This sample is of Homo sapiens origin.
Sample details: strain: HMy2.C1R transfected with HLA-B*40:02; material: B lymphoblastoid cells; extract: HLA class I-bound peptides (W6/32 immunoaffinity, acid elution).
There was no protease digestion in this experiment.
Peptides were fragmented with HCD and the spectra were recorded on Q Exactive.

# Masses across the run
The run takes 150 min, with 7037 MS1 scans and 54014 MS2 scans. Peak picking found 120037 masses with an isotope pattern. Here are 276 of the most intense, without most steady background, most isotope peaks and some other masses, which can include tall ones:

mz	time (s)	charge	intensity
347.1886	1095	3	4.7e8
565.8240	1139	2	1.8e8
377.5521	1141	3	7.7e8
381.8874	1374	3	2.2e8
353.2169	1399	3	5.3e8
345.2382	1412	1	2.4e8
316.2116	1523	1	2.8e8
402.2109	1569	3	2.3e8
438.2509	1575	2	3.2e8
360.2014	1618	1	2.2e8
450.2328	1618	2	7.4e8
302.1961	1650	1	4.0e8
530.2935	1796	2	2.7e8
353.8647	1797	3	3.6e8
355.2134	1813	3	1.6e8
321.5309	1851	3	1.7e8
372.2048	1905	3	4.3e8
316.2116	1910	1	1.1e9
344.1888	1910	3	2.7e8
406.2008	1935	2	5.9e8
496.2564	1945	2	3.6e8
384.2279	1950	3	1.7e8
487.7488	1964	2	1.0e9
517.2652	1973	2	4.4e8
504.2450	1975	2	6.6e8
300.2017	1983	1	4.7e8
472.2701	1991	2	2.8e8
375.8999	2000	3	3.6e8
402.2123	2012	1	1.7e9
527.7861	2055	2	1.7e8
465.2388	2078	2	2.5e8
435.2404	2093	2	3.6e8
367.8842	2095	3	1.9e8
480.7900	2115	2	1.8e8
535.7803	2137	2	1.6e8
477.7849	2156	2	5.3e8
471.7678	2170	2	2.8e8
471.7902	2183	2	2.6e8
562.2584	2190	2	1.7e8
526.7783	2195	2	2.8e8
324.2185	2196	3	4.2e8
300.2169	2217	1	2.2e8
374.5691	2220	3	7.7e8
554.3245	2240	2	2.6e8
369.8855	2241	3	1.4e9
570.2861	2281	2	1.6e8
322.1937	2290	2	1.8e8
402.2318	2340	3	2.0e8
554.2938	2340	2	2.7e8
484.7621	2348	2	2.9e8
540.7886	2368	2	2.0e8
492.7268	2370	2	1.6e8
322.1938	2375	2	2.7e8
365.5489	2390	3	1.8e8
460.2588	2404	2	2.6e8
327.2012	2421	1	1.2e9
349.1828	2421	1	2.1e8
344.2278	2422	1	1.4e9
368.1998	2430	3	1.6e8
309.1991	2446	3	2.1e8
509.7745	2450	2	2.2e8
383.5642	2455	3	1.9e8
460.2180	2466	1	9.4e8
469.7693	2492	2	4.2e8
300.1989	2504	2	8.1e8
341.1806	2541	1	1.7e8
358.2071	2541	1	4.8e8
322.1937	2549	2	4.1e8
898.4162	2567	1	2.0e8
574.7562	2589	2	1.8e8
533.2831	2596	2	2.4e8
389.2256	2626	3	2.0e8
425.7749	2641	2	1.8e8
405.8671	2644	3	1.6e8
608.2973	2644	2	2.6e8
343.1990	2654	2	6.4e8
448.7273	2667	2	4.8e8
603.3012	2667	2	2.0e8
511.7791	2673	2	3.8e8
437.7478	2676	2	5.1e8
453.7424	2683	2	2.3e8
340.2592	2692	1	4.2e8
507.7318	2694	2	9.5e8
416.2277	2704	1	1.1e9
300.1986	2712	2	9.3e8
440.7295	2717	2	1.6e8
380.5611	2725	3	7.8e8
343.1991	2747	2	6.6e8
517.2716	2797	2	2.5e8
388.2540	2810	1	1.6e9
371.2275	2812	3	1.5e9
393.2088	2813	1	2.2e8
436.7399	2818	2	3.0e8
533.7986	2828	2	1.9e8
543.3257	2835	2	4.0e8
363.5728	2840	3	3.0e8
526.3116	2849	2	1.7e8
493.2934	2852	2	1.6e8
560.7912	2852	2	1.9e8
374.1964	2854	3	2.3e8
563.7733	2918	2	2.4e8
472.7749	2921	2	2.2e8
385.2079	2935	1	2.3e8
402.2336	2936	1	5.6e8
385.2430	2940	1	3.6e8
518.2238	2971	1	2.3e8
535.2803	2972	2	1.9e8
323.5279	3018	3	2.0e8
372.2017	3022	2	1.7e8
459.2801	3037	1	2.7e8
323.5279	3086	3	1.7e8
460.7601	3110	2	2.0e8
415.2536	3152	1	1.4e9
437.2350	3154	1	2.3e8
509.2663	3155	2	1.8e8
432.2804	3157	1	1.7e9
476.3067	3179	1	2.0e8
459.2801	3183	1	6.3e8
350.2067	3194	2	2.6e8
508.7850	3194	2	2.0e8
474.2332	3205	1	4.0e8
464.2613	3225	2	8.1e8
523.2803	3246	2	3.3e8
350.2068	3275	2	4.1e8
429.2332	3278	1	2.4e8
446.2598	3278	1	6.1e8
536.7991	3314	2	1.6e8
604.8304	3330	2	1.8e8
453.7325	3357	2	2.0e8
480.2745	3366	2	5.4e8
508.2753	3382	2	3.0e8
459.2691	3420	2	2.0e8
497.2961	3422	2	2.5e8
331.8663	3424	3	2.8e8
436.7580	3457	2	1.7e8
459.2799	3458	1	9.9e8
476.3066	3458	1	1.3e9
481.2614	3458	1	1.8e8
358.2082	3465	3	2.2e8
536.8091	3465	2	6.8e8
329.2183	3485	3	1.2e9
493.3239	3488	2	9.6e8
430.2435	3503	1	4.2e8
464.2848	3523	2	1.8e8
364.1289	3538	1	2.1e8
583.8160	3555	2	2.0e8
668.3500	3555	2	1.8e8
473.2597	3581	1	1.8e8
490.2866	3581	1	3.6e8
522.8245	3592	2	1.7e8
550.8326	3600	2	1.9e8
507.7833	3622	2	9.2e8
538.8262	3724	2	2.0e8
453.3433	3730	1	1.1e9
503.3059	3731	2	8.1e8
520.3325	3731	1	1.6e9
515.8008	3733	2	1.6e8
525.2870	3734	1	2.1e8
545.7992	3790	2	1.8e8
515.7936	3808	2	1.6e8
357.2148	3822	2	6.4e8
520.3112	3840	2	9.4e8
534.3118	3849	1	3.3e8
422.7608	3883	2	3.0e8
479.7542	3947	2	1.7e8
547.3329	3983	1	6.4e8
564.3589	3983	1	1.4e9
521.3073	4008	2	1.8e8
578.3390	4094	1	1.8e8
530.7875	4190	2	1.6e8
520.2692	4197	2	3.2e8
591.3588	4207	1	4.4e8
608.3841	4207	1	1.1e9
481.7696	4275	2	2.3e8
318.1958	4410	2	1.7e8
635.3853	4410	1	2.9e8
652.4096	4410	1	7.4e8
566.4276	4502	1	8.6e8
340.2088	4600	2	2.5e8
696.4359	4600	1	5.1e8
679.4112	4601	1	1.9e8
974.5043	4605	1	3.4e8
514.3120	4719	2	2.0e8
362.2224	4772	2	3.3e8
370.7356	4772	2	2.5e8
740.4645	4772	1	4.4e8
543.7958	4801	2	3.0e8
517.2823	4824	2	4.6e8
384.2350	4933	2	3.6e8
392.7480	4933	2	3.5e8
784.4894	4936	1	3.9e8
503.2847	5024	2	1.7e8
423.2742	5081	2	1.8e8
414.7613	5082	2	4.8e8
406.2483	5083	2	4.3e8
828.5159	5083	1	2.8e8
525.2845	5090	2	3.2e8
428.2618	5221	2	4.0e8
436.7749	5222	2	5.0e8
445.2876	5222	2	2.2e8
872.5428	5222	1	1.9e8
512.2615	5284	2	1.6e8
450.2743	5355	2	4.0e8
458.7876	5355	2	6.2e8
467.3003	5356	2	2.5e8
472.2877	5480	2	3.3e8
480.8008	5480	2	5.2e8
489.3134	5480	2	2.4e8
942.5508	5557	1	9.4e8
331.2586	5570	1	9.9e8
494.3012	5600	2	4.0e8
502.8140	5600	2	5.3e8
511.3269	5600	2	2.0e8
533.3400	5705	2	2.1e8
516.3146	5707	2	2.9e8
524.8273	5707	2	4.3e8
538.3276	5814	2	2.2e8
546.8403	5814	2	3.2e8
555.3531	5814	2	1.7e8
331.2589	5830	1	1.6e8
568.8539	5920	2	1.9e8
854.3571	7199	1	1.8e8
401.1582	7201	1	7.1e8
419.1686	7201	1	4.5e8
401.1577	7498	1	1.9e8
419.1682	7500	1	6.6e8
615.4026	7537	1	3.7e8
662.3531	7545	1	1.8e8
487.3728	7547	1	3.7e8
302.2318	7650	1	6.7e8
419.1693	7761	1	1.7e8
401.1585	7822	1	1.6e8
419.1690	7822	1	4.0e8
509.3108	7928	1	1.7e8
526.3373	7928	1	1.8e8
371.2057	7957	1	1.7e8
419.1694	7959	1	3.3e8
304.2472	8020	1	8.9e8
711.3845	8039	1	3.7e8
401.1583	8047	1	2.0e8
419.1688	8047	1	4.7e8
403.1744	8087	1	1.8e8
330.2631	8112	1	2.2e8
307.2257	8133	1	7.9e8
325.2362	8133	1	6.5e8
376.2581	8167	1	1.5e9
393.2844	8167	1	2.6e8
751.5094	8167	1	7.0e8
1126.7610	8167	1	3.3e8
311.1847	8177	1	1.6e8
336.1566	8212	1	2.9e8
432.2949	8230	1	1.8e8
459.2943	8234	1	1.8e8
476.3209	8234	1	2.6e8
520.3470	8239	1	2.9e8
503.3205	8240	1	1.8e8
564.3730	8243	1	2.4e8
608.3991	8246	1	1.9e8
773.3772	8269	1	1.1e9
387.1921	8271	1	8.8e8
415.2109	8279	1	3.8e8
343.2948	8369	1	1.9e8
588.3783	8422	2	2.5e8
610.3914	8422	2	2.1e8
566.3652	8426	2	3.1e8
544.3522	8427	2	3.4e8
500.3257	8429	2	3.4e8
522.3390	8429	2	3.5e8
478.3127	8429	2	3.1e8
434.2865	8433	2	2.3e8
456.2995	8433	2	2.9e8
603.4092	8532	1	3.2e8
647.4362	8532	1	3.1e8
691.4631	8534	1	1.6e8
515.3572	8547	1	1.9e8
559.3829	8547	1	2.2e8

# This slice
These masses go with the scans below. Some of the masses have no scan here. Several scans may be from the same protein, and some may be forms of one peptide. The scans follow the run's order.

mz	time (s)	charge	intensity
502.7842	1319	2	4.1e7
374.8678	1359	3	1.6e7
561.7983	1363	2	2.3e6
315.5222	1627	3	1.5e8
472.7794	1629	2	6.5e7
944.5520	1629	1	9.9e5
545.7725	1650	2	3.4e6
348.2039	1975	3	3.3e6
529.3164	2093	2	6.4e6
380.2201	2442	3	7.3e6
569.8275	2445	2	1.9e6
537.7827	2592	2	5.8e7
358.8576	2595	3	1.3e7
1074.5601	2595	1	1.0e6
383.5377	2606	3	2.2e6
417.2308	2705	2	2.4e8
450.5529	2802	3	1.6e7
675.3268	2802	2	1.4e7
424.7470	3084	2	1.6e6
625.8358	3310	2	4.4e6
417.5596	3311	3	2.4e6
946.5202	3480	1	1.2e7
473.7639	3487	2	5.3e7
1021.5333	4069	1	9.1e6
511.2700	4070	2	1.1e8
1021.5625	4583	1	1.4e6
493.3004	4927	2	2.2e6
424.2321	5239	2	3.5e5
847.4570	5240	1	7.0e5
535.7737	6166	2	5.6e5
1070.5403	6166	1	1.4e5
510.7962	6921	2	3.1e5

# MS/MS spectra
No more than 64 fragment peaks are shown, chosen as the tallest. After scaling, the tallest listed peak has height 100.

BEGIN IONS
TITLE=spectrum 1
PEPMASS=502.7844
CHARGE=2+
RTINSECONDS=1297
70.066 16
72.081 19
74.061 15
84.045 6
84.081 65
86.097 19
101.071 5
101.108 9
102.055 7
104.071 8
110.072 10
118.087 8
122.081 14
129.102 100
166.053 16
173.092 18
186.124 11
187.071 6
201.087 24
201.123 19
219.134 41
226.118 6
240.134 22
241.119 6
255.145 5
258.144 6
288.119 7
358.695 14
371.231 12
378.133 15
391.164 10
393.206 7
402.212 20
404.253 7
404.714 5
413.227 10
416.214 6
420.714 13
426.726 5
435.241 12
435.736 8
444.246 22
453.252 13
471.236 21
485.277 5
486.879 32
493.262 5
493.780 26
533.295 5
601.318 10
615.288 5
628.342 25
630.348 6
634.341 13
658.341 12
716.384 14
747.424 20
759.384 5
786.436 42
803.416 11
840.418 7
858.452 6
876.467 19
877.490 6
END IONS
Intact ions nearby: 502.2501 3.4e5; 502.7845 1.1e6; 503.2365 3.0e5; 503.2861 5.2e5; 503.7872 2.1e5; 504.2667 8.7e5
Interpretation: KEITEGKTV - 99%
Protein: Uridine-cytidine kinase 2 (UCK2, Q9BZX2)
Annotation: 118.087 y1 | 219.134 y2 | 404.253 y4 | 533.295 y5 | 634.341 y6 | 747.424 y7 | 876.467 y8 | 258.144 b2 | 371.231 b3 | 601.318 b5 | 658.341 b6 | 786.436 b7 | 444.246 b8^2+ | 201.123 y2-H2O | 858.452 y8-H2O | 240.134 b2-H2O | 241.119 b2-NH3 | 435.241 b8-H2O^2+ | 435.736 b8-NH3^2+ | 101.108 a1 | 630.348 a6 | 493.780 p-H2O^2+ | 288.119 int. TEG | 416.214 int. TEGK | 72.081 Imm-V | 74.061 Imm-T | 84.045 Imm-E-H2O | 84.081 Imm-K-NH3 | 86.097 Imm-L/I | 102.055 Imm-E

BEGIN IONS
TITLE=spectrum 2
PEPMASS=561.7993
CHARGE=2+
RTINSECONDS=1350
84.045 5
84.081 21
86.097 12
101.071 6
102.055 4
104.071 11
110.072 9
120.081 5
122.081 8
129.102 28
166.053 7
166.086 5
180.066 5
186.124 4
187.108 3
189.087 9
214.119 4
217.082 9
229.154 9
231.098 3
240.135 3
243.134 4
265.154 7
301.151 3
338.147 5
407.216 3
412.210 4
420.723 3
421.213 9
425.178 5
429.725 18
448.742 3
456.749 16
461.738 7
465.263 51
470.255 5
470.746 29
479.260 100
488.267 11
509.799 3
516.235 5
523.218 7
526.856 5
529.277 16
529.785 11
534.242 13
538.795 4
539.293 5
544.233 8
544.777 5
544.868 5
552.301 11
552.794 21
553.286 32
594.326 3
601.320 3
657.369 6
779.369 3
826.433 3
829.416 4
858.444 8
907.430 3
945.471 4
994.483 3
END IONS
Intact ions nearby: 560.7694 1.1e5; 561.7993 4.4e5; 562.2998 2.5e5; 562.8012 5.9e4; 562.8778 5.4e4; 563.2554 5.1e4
Interpretation: KERDKSNVF - 99%
Protein: Nucleolar protein 14 (NOP14, P78316)
Annotation: 166.086 y1 | 265.154 y2 | 594.326 y5 | 529.277 b4 | 657.369 b5 | 858.444 b7 | 429.725 b7^2+ | 479.260 b8^2+ | 240.135 b2-H2O | 420.723 b7-H2O^2+ | 421.213 b7-NH3^2+ | 470.255 b8-H2O^2+ | 470.746 b8-NH3^2+ | 552.794 p-H2O^2+ | 553.286 p-NH3^2+ | 186.124 int. NV-CO | 214.119 int. NV | 301.151 int. SNV | 84.045 Imm-E-H2O | 84.081 Imm-K-NH3 | 102.055 Imm-E | 120.081 Imm-F

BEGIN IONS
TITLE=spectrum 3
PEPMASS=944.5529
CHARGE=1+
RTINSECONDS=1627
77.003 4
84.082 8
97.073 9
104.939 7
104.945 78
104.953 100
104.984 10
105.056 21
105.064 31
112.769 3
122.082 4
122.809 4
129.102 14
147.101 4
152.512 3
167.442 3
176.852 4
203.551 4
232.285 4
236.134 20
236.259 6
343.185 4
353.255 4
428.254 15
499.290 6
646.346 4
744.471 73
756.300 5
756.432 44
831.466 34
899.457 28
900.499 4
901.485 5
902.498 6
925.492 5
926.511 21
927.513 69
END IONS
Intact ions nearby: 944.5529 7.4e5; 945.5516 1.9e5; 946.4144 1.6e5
Interpretation: AEKVATRGL - 95%
Protein: Small ribosomal subunit protein uS3 (RPS3, P23396)
Annotation: 744.471 y7 | 428.254 b4 | 499.290 b5 | 756.432 b7 | 927.513 p-NH3 | 84.082 Imm-K-NH3

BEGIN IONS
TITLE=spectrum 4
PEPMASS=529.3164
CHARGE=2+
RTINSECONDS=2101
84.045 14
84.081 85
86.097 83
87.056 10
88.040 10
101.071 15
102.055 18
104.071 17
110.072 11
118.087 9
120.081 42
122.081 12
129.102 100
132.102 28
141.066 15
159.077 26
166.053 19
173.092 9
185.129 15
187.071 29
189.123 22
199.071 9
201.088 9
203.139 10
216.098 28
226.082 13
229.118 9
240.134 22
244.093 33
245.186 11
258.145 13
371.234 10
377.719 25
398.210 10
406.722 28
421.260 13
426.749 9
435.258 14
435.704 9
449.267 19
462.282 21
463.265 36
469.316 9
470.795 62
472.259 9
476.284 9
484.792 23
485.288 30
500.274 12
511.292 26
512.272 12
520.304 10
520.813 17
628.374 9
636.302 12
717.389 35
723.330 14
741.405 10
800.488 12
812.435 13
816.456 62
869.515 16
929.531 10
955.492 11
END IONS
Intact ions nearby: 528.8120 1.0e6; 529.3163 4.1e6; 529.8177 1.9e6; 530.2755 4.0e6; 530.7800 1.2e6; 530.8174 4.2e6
Interpretation: KELEKQLVA - 99%
Protein: Tetratricopeptide repeat protein 17 (TTC17, Q96AE7)
Annotation: 189.123 y2 | 800.488 y7 | 929.531 y8 | 258.145 b2 | 500.274 b4 | 628.374 b5 | 869.515 b7 | 435.258 b7^2+ | 484.792 b8^2+ | 240.134 b2-H2O | 426.749 b7-NH3^2+ | 476.284 b8-NH3^2+ | 469.316 int. KQLV | 84.045 Imm-E-H2O | 84.081 Imm-K-NH3 | 86.097 Imm-L/I | 101.071 Imm-Q | 102.055 Imm-E

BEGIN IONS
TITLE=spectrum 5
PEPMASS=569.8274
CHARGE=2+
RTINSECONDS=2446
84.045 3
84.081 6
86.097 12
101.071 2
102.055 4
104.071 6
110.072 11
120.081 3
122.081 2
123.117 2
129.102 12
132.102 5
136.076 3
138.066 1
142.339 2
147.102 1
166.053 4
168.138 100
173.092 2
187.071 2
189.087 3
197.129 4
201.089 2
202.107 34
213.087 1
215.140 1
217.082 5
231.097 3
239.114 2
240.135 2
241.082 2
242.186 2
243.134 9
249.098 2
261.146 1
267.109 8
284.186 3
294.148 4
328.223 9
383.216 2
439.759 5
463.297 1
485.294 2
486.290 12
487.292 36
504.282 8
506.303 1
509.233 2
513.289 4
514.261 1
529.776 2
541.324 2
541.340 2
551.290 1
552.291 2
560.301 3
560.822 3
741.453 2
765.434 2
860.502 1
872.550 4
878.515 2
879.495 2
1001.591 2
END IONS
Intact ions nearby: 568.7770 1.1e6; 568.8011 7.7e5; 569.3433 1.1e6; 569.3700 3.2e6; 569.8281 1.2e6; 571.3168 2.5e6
Interpretation: HELEKKIEL - 99%
Protein: BAR/IMD domain-containing adapter protein 2-like 1 (BAIAP2L1, Q9UHR4)
Annotation: 132.102 y1 | 261.146 y2 | 872.550 y7 | 1001.591 y8 | 267.109 b2 | 509.233 b4 | 765.434 b6 | 383.216 b6^2+ | 878.515 b7 | 439.759 b7^2+ | 504.282 b8^2+ | 243.134 y2-H2O | 485.294 y4-NH3 | 741.453 y6-H2O | 249.098 b2-H2O | 860.502 b7-H2O | 239.114 a2 | 560.822 p-H2O^2+ | 84.045 Imm-E-H2O | 84.081 Imm-K-NH3 | 86.097 Imm-L/I | 102.055 Imm-E | 110.072 Imm-H

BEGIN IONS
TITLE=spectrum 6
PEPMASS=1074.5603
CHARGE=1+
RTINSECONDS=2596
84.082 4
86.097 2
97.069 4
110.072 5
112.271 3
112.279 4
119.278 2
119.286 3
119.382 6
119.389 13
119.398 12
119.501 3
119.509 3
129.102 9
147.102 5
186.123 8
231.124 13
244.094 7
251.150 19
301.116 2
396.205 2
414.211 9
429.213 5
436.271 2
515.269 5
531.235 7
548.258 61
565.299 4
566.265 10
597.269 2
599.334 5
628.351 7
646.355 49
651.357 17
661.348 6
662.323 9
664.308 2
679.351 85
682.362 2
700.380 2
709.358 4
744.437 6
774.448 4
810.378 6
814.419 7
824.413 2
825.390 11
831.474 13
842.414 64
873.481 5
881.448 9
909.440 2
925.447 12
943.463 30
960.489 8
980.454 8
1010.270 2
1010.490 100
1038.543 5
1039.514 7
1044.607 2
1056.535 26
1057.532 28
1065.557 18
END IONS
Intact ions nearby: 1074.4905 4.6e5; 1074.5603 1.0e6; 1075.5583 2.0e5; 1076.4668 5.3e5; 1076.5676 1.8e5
Interpretation: NEGKHLYTL - 99%
Protein: Small ribosomal subunit protein RACK1 (RACK1, P63244)
Annotation: 396.205 y3 | 646.355 y5 | 774.448 y6 | 831.474 y7 | 244.094 b2 | 301.116 b3 | 429.213 b4 | 566.265 b5 | 679.351 b6 | 842.414 b7 | 943.463 b8 | 628.351 y5-H2O | 548.258 b5-H2O | 661.348 b6-H2O | 662.323 b6-NH3 | 824.413 b7-H2O | 825.390 b7-NH3 | 925.447 b8-H2O | 651.357 a6 | 814.419 a7 | 1056.535 p-H2O | 1057.532 p-NH3 | 186.123 int. GK | 251.150 int. HL | 414.211 int. HLY | 84.082 Imm-K-NH3 | 86.097 Imm-L/I | 110.072 Imm-H

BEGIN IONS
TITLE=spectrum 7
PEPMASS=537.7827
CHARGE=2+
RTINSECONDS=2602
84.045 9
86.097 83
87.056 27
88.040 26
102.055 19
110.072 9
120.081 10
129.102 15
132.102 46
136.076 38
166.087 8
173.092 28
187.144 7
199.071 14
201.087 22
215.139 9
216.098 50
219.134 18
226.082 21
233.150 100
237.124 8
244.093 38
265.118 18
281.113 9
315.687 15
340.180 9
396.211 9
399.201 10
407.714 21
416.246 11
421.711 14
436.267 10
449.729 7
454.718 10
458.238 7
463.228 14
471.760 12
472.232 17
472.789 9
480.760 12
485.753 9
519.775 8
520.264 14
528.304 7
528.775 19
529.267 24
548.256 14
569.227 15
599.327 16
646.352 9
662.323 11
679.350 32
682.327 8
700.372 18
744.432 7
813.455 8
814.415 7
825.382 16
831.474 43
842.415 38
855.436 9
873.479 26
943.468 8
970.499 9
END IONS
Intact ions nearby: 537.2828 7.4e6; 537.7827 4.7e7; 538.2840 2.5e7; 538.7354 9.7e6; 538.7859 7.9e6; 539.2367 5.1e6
Same neutral mass as scan 6, in a different charge state and at about the same time. Shared peaks include that scan's b2, b6, b7, b8, y3, y5 and y7.
Interpretation: NEGKHLYTL - 99%
Protein: Small ribosomal subunit protein RACK1 (RACK1, P63244)
Annotation: 132.102 y1 | 233.150 y2 | 396.211 y3 | 646.352 y5 | 831.474 y7 | 480.760 y8^2+ | 244.093 b2 | 679.350 b6 | 340.180 b6^2+ | 842.415 b7 | 421.711 b7^2+ | 943.468 b8 | 472.232 b8^2+ | 215.139 y2-H2O | 813.455 y7-H2O | 471.760 y8-H2O^2+ | 226.082 b2-H2O | 548.256 b5-H2O | 662.323 b6-NH3 | 825.382 b7-NH3 | 463.228 b8-H2O^2+ | 87.056 a1 | 216.098 a2 | 814.415 a7 | 528.775 p-H2O^2+ | 529.267 p-NH3^2+ | 237.124 int. YT-CO | 265.118 int. YT | 436.267 int. GKHL | 84.045 Imm-E-H2O | 86.097 Imm-L/I | 102.055 Imm-E | 110.072 Imm-H | 136.076 Imm-Y

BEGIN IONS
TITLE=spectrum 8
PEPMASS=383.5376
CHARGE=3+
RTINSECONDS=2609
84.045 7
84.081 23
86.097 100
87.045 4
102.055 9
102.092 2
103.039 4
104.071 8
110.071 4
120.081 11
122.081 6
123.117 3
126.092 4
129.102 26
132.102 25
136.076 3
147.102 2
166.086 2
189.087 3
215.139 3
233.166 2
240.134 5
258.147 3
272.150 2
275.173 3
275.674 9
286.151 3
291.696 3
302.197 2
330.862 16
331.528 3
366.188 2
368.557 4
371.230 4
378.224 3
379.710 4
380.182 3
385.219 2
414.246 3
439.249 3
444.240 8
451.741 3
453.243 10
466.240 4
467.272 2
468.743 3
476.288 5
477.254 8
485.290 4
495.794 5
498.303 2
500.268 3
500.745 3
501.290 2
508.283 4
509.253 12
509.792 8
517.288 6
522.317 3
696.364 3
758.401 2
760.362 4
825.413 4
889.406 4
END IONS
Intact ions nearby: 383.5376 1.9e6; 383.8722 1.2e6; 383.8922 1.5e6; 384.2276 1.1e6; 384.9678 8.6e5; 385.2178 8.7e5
Interpretation: KELEVRM(+15.99)DL - 99%
Protein: Tetratricopeptide repeat protein 17 (TTC17, Q96AE7)
Annotation: 132.102 y1 | 258.147 b2 | 371.230 b3 | 500.268 b4 | 378.224 b6^2+ | 451.741 b7^2+ | 509.253 b8^2+ | 760.362 y6-H2O | 240.134 b2-H2O | 500.745 b8-NH3^2+ | 385.219 int. EVR | 498.303 int. LEVR | 84.045 Imm-E-H2O | 84.081 Imm-K-NH3 | 86.097 Imm-L/I | 102.055 Imm-E

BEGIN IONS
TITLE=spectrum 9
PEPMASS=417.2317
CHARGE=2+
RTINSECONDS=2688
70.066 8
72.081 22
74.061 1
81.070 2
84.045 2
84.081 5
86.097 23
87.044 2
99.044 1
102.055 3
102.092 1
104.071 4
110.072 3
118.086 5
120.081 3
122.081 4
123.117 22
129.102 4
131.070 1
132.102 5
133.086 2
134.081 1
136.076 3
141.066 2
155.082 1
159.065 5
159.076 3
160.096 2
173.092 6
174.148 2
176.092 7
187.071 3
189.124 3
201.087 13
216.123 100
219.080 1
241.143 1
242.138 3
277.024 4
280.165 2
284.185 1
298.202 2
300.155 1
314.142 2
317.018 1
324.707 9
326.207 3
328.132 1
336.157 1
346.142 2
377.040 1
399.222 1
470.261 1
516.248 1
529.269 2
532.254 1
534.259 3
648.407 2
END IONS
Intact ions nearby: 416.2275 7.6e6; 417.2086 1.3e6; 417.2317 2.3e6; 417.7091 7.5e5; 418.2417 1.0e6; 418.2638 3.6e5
Interpretation: no confident match

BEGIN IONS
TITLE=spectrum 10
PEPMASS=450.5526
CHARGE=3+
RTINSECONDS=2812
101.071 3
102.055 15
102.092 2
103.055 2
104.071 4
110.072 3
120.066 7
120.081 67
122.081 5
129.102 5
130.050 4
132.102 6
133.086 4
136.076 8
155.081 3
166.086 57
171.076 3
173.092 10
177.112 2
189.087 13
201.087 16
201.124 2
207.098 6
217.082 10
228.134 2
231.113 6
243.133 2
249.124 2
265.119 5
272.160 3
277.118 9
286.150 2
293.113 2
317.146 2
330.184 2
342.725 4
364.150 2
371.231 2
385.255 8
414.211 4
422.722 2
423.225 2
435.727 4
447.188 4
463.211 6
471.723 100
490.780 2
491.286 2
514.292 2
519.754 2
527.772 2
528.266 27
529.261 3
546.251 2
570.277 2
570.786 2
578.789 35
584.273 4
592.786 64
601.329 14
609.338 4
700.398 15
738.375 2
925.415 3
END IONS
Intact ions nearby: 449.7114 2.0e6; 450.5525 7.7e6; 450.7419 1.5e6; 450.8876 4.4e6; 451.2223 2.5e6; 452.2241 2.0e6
Interpretation: REREQQDLEF - 99%
Protein: 26S proteasome non-ATPase regulatory subunit 3 (PSMD3, O43242)
Annotation: 166.086 y1 | 286.150 b2 | 414.211 b6^2+ | 471.723 b7^2+ | 528.266 b8^2+ | 592.786 b9^2+ | 277.118 y2-H2O | 925.415 b7-NH3 | 463.211 b7-NH3^2+ | 519.754 b8-NH3^2+ | 584.273 b9-NH3^2+ | 243.133 int. LE | 101.071 Imm-Q | 102.055 Imm-E | 120.081 Imm-F

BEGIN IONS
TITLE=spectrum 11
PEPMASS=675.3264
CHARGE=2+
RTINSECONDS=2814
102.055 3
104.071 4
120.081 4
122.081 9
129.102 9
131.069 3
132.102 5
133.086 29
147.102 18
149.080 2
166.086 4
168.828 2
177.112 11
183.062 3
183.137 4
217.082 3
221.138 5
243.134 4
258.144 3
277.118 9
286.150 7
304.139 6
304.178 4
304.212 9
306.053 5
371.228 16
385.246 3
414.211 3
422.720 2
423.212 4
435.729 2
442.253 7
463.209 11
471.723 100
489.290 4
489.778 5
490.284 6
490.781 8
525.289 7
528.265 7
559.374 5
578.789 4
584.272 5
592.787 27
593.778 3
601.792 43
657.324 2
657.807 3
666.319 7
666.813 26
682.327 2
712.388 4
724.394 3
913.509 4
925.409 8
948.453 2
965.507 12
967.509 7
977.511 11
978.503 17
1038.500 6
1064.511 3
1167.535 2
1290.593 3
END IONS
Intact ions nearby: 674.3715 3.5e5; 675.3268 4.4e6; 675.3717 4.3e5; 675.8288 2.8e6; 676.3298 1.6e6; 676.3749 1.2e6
The same neutral mass as scan 10, at another charge and at about the same time. Recurring here: that scan's b2, b6^2+, b7^2+, b8^2+, b9^2+ and y1.
Interpretation: REREQQDLEF - 99%
Protein: 26S proteasome non-ATPase regulatory subunit 3 (PSMD3, O43242)
Annotation: 166.086 y1 | 1064.511 y8 | 286.150 b2 | 442.253 b3 | 414.211 b6^2+ | 471.723 b7^2+ | 528.265 b8^2+ | 592.787 b9^2+ | 277.118 y2-H2O | 682.327 b5-NH3 | 925.409 b7-NH3 | 463.209 b7-NH3^2+ | 1038.500 b8-NH3 | 1167.535 b9-NH3 | 584.272 b9-NH3^2+ | 666.319 p-H2O^2+ | 666.813 p-NH3^2+ | 243.134 int. LE | 102.055 Imm-E | 120.081 Imm-F

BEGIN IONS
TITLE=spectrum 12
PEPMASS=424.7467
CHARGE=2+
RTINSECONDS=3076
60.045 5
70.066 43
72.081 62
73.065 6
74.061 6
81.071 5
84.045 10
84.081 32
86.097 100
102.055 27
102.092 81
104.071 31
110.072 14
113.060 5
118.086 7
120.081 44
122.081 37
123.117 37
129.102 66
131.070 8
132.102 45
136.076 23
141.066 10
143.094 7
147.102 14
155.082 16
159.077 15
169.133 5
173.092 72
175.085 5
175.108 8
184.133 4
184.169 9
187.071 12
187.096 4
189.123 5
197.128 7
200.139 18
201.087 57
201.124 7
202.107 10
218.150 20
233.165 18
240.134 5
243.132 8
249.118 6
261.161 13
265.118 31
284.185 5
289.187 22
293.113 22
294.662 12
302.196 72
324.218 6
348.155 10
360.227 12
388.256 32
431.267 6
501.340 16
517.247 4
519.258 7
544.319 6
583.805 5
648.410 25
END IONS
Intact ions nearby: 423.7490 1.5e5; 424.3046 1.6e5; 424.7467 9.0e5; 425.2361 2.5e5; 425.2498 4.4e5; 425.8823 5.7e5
Interpretation: AEFIVAKA - 99%
Protein: 26S proteasome non-ATPase regulatory subunit 3 (PSMD3, O43242)
Annotation: 218.150 y2 | 289.187 y3 | 388.256 y4 | 501.340 y5 | 648.410 y6 | 201.087 b2 | 348.155 b3 | 200.139 y2-H2O | 201.124 y2-NH3 | 173.092 a2 | 360.227 int. FIV | 431.267 int. FIVA | 72.081 Imm-V | 84.045 Imm-E-H2O | 84.081 Imm-K-NH3 | 86.097 Imm-L/I | 102.055 Imm-E | 120.081 Imm-F

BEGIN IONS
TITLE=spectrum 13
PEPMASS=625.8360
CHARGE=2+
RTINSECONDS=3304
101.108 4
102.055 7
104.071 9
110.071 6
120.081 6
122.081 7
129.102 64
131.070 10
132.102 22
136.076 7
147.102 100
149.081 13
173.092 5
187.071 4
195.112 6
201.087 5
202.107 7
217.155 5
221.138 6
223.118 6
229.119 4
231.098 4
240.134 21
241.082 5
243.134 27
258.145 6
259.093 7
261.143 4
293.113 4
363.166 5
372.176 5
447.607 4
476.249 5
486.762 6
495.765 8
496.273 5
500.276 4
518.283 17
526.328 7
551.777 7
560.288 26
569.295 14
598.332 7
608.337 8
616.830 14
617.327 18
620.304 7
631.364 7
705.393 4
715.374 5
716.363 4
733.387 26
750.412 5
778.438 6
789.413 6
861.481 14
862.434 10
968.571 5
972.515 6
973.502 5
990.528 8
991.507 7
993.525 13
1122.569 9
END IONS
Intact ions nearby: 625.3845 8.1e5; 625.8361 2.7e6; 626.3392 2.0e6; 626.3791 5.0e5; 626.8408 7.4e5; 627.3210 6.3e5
Interpretation: KESQFLKEEL - 99%
Protein: Catenin alpha-1 (CTNNA1, P35221)
Annotation: 132.102 y1 | 261.143 y2 | 518.283 y4 | 631.364 y5 | 778.438 y6 | 993.525 y8 | 1122.569 y9 | 258.145 b2 | 620.304 b5 | 733.387 b6 | 861.481 b7 | 990.528 b8 | 495.765 b8^2+ | 560.288 b9^2+ | 243.134 y2-H2O | 372.176 y3-H2O | 500.276 y4-H2O | 240.134 b2-H2O | 715.374 b6-H2O | 716.363 b6-NH3 | 972.515 b8-H2O | 973.502 b8-NH3 | 486.762 b8-H2O^2+ | 551.777 b9-NH3^2+ | 101.108 a1 | 705.393 a6 | 616.830 p-H2O^2+ | 617.327 p-NH3^2+ | 231.098 int. EE-CO | 241.082 int. EE-H2O | 259.093 int. EE | 363.166 int. SQF | 476.249 int. SQFL | 102.055 Imm-E | 120.081 Imm-F

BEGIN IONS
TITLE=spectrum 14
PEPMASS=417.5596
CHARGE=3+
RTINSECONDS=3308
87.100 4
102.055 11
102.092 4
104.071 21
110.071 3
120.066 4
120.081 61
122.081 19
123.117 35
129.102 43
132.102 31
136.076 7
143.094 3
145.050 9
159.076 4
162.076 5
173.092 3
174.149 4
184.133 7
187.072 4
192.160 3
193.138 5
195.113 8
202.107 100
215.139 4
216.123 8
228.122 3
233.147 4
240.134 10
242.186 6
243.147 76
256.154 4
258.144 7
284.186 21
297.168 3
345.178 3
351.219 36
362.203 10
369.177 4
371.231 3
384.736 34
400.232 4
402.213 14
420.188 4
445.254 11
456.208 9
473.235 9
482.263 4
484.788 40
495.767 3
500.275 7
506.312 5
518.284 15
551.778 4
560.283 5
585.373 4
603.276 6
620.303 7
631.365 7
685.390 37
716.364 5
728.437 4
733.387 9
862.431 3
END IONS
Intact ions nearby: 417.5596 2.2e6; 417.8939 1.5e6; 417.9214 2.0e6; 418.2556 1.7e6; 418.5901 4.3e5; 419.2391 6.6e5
The same neutral mass as scan 13, at another charge and at about the same time. Shared peaks include scan 13's b2, b5, b6, b8^2+, b9^2+, y1, y4 and y5.
Interpretation: KESQFLKEEL - 99%
Protein: Catenin alpha-1 (CTNNA1, P35221)
Annotation: 132.102 y1 | 518.284 y4 | 631.365 y5 | 258.144 b2 | 345.178 b3 | 173.092 b3^2+ | 473.235 b4 | 620.303 b5 | 733.387 b6 | 495.767 b8^2+ | 560.283 b9^2+ | 500.275 y4-H2O | 240.134 b2-H2O | 456.208 b4-NH3 | 603.276 b5-NH3 | 716.364 b6-NH3 | 551.778 b9-NH3^2+ | 371.231 int. LKE | 102.055 Imm-E | 120.081 Imm-F

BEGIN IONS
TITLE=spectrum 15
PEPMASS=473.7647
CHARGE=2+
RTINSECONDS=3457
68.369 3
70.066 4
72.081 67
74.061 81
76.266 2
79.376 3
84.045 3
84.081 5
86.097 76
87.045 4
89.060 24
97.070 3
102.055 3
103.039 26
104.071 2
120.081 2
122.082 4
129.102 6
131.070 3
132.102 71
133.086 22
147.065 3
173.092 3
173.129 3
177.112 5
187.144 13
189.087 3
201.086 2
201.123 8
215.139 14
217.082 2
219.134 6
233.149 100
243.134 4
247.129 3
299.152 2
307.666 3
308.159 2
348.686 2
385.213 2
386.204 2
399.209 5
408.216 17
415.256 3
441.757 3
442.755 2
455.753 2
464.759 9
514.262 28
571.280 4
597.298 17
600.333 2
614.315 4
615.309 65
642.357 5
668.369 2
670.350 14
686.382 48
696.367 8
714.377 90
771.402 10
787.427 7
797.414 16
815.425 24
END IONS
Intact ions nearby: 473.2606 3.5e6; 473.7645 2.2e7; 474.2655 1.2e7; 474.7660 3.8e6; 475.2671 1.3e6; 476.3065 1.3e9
Interpretation: DRLETVTL - 50% / RELDTVTL - 35%
Annotation (best match): 132.102 y1 | 233.149 y2 | 514.262 b4 | 615.309 b5 | 308.159 b5^2+ | 714.377 b6 | 815.425 b7 | 408.216 b7^2+ | 215.139 y2-H2O | 415.256 y4-H2O | 597.298 b5-H2O | 299.152 b5-H2O^2+ | 696.367 b6-H2O | 348.686 b6-H2O^2+ | 797.414 b7-H2O | 399.209 b7-H2O^2+ | 686.382 a6 | 787.427 a7 | 464.759 p-H2O^2+ | 173.129 int. TV-CO | 201.123 int. TV | 243.134 int. LE | 72.081 Imm-V | 74.061 Imm-T | 84.045 Imm-E-H2O | 86.097 Imm-L/I | 102.055 Imm-E

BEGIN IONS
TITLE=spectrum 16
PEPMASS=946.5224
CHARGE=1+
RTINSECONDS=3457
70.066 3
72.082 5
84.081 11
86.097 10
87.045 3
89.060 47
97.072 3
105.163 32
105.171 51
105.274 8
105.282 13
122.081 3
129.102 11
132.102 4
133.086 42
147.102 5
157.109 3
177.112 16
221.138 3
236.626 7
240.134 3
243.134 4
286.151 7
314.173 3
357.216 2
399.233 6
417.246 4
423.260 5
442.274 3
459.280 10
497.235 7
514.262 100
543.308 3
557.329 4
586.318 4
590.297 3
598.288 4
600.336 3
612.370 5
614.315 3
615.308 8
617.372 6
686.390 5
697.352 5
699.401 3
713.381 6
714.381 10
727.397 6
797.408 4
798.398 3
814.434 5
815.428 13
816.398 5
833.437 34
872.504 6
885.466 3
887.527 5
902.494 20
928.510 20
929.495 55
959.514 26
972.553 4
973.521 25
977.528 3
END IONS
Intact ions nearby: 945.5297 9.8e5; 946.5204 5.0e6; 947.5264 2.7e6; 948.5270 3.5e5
Interpretation: RELDTVTL - 99%
Protein: 26S proteasome non-ATPase regulatory subunit 3 (PSMD3, O43242)
Annotation: 132.102 y1 | 286.151 b2 | 399.233 b3 | 514.262 b4 | 615.308 b5 | 714.381 b6 | 815.428 b7 | 497.235 b4-NH3 | 598.288 b5-NH3 | 697.352 b6-NH3 | 797.408 b7-H2O | 798.398 b7-NH3 | 928.510 p-H2O | 929.495 p-NH3 | 72.082 Imm-V | 86.097 Imm-L/I

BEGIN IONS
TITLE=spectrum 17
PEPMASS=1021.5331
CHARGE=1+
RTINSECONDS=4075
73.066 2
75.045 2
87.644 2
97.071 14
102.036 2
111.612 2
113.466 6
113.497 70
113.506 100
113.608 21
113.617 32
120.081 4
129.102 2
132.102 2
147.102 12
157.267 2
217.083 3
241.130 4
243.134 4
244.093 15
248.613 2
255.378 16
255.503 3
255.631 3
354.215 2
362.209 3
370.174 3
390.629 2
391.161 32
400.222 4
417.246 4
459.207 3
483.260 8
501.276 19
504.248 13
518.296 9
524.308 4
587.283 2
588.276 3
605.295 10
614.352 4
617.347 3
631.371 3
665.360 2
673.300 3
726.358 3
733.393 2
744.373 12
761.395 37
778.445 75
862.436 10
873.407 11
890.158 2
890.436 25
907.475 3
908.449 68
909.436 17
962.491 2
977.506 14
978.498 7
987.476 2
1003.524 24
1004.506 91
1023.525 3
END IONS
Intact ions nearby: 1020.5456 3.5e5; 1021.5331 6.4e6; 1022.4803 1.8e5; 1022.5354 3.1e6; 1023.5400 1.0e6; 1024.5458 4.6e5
Interpretation: NEFLTREL - 99%
Protein: Small ribosomal subunit protein uS3 (RPS3, P23396)
Annotation: 132.102 y1 | 417.246 y3 | 518.296 y4 | 631.371 y5 | 778.445 y6 | 244.093 b2 | 391.161 b3 | 504.248 b4 | 605.295 b5 | 761.395 b6 | 890.436 b7 | 243.134 y2-H2O | 614.352 y5-NH3 | 587.283 b5-H2O | 744.373 b6-NH3 | 873.407 b7-NH3 | 862.436 a7 | 1003.524 p-H2O | 1004.506 p-NH3 | 362.209 int. FLT | 120.081 Imm-F

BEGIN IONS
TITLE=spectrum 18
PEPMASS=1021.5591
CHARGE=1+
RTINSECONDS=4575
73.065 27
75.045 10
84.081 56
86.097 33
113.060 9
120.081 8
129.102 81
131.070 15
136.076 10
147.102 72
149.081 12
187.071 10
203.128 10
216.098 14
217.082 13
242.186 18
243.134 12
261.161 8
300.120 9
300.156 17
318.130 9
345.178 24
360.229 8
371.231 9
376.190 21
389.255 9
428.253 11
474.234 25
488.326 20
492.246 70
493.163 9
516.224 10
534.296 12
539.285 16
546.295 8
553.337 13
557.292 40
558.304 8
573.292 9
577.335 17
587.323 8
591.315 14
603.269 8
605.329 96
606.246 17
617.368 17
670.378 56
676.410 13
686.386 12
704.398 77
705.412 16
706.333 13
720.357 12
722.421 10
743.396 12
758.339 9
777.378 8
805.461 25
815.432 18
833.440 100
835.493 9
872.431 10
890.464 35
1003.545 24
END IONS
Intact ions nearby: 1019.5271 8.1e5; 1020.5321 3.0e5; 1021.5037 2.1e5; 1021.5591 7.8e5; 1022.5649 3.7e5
Interpretation: GELKELYGL - 98%
Protein: Acyl-CoA-binding domain-containing protein 7 (ACBD7, Q8N6N7)
Annotation: 835.493 y7 | 187.071 b2 | 300.156 b3 | 428.253 b4 | 557.292 b5 | 670.378 b6 | 833.440 b7 | 890.464 b8 | 704.398 y6-H2O | 539.285 b5-H2O | 815.432 b7-H2O | 1003.545 p-H2O | 371.231 int. ELK | 534.296 int. KELY | 84.081 Imm-K-NH3 | 86.097 Imm-L/I | 136.076 Imm-Y

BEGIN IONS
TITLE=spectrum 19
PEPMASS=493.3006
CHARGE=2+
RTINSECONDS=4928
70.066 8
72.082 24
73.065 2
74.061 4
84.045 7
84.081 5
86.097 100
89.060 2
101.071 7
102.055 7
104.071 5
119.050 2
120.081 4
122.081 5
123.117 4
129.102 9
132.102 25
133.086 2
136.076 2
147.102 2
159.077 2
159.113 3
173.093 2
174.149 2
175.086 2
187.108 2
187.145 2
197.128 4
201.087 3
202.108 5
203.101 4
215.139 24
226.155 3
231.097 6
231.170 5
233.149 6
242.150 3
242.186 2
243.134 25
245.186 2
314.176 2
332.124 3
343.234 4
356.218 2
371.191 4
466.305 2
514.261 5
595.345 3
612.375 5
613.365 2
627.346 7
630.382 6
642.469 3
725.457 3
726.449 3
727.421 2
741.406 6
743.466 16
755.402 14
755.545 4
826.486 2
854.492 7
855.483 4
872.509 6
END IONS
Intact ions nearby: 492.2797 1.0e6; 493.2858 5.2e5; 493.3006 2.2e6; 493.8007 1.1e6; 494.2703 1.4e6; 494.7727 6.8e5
Interpretation: LEIQKELL - 90%
Annotation: 132.102 y1 | 245.186 y2 | 630.382 y5 | 743.466 y6 | 872.509 y7 | 243.134 b2 | 356.218 b3 | 612.375 b5 | 854.492 b7 | 725.457 y6-H2O | 855.483 y7-NH3 | 595.345 b5-NH3 | 215.139 a2 | 242.150 int. IQ | 371.191 int. EIQ | 84.045 Imm-E-H2O | 84.081 Imm-K-NH3 | 86.097 Imm-L/I | 101.071 Imm-Q | 102.055 Imm-E

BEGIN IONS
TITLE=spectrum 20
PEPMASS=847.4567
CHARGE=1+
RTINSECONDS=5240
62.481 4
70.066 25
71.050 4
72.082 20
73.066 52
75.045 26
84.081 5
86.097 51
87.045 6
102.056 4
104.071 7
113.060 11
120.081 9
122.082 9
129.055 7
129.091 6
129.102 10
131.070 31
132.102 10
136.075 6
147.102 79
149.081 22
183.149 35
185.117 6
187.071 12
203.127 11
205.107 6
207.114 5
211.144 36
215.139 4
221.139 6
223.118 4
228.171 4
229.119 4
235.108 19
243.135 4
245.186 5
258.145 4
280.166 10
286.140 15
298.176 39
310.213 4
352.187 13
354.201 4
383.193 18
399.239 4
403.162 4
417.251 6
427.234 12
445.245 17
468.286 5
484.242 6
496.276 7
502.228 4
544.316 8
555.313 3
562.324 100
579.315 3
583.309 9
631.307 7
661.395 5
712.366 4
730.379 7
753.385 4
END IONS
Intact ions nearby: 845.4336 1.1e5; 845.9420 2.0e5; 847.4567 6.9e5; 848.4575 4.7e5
Interpretation: GEVPISFV - 99%
Protein: Dolichol-phosphate mannosyltransferase subunit 1 (DPM1, O60762)
Annotation: 352.187 y3 | 562.324 y5 | 661.395 y6 | 187.071 b2 | 286.140 b3 | 383.193 b4 | 496.276 b5 | 583.309 b6 | 730.379 b7 | 544.316 y5-H2O | 712.366 b7-H2O | 258.145 a3 | 555.313 a6 | 280.166 int. PIS-H2O | 298.176 int. PIS | 310.213 int. VPI | 445.245 int. PISF | 70.066 Imm-P | 72.082 Imm-V | 86.097 Imm-L/I | 102.056 Imm-E | 120.081 Imm-F

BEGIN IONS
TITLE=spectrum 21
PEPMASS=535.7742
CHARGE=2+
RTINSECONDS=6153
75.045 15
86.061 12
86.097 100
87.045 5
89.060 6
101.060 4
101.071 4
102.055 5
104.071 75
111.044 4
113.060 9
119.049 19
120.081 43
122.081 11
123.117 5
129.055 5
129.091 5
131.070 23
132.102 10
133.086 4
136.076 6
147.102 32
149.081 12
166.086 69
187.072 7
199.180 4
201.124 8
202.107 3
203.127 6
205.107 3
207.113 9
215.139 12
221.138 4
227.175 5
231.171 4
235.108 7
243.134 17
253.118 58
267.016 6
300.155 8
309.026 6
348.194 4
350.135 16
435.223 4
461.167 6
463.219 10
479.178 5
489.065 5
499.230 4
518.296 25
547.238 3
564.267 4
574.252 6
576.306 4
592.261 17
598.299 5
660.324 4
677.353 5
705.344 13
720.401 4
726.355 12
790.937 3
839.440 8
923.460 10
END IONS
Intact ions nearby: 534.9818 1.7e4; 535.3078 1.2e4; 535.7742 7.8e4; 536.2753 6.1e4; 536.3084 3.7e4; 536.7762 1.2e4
Interpretation: IEYGEILSF - 99%
Protein: Schlafen family member 13 (SLFN13, Q68D06)
Annotation: 166.086 y1 | 253.118 y2 | 243.134 b2 | 463.219 b4 | 592.261 b5 | 705.344 b6 | 235.108 y2-H2O | 348.194 y3-H2O | 574.252 b5-H2O | 215.139 a2 | 435.223 a4 | 564.267 a5 | 677.353 a6 | 187.072 int. GE | 199.180 int. IL-CO | 201.124 int. LS | 227.175 int. IL | 300.155 int. GEI | 350.135 int. EYG | 479.178 int. EYGE | 86.097 Imm-L/I | 102.055 Imm-E | 120.081 Imm-F | 136.076 Imm-Y

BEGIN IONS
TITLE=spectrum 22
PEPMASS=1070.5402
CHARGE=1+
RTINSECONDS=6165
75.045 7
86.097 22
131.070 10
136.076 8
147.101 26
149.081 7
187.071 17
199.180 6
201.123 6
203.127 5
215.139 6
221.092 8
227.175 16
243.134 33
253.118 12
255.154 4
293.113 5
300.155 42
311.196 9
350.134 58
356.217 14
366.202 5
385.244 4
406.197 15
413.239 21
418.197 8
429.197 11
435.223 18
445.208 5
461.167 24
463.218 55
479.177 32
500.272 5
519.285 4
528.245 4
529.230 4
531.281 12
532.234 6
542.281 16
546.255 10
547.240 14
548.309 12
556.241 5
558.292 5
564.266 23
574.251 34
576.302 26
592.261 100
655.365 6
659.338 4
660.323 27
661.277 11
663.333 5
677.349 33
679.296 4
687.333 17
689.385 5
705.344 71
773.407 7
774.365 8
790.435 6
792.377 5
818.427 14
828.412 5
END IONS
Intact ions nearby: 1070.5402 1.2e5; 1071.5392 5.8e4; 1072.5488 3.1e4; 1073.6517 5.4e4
Same neutral mass as scan 21, in a different charge state and at about the same time. Shared peaks include that scan's b2, b4, b5, b6 and y2.
Interpretation: IEYGEILSF - 99%
Protein: Schlafen family member 13 (SLFN13, Q68D06)
Annotation: 253.118 y2 | 366.202 y3 | 828.412 y7 | 243.134 b2 | 406.197 b3 | 463.218 b4 | 592.261 b5 | 705.344 b6 | 818.427 b7 | 445.208 b4-H2O | 574.251 b5-H2O | 687.333 b6-H2O | 215.139 a2 | 435.223 a4 | 564.266 a5 | 677.349 a6 | 790.435 a7 | 300.155 int. GEI | 350.134 int. EYG | 356.217 int. EIL | 413.239 int. GEIL | 479.177 int. EYGE | 86.097 Imm-L/I | 136.076 Imm-Y

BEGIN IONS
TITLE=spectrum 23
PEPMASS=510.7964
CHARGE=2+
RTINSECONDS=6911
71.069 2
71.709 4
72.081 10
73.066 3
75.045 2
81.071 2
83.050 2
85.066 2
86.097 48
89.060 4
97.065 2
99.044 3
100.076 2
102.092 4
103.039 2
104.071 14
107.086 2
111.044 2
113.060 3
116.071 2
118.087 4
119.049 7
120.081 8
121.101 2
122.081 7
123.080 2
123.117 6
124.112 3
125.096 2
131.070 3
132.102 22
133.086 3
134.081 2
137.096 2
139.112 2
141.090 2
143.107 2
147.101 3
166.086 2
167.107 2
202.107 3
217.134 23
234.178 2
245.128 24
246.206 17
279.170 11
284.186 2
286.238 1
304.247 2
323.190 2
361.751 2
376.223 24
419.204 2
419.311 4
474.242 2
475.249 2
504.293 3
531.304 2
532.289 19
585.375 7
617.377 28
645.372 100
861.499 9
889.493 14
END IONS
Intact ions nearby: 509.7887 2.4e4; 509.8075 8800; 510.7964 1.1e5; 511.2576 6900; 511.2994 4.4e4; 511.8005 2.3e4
Interpretation: RDFLLPFL - 95%
Protein: 26S proteasome non-ATPase regulatory subunit 3 (PSMD3, O43242)
Annotation: 132.102 y1 | 279.170 y2 | 376.223 y3 | 419.204 b3 | 532.289 b4 | 645.372 b5 | 323.190 b5^2+ | 889.493 b7 | 504.293 a4 | 617.377 a5 | 861.499 a7 | 217.134 int. PF-CO | 245.128 int. PF | 86.097 Imm-L/I | 120.081 Imm-F

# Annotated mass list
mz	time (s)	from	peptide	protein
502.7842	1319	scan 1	KEITEGKTV	UCK2
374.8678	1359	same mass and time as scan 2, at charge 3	KERDKSNVF	NOP14
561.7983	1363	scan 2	KERDKSNVF	NOP14
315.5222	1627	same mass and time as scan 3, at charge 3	AEKVATRGL	RPS3
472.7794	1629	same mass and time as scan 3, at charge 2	AEKVATRGL	RPS3
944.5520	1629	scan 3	AEKVATRGL	RPS3
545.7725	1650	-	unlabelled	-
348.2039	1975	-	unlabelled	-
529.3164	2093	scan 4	KELEKQLVA	TTC17
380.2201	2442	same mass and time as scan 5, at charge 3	HELEKKIEL	BAIAP2L1
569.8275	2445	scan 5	HELEKKIEL	BAIAP2L1
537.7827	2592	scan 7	NEGKHLYTL	RACK1
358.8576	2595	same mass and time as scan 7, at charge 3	NEGKHLYTL	RACK1
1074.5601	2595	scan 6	NEGKHLYTL	RACK1
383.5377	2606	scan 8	KELEVRM(+15.99)DL	TTC17
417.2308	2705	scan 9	unlabelled	-
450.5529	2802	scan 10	REREQQDLEF	PSMD3
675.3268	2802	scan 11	REREQQDLEF	PSMD3
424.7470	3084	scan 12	AEFIVAKA	PSMD3
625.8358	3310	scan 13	KESQFLKEEL	CTNNA1
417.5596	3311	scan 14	KESQFLKEEL	CTNNA1
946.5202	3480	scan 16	RELDTVTL	PSMD3
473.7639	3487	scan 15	DRLETVTL (uncertain)	-
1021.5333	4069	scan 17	NEFLTREL	RPS3
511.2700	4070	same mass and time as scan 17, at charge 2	NEFLTREL	RPS3
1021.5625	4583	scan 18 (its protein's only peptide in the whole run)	GELKELYGL	ACBD7 (rests on one peptide)
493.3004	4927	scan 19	LEIQKELL	-
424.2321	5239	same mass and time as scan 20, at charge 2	GEVPISFV	DPM1
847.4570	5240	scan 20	GEVPISFV	DPM1
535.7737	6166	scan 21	IEYGEILSF	SLFN13
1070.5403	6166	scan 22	IEYGEILSF	SLFN13
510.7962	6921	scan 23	RDFLLPFL	PSMD3

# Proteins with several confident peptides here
- Scans 3 and 17: 2 peptides of Small ribosomal subunit protein uS3 (RPS3, P23396). These scans cover residues 22-29 and 88-96 of its 243 residues.
- Scans 4 and 8: 2 peptides of Tetratricopeptide repeat protein 17 (TTC17, Q96AE7). These scans cover residues 80-88 and 568-576 of its 1141 residues.
- Scans 10, 11, 12, 16 and 23: 4 peptides of 26S proteasome non-ATPase regulatory subunit 3 (PSMD3, O43242). These scans cover residues 65-72, 128-135, 434-441 and 512-521 of its 534 residues.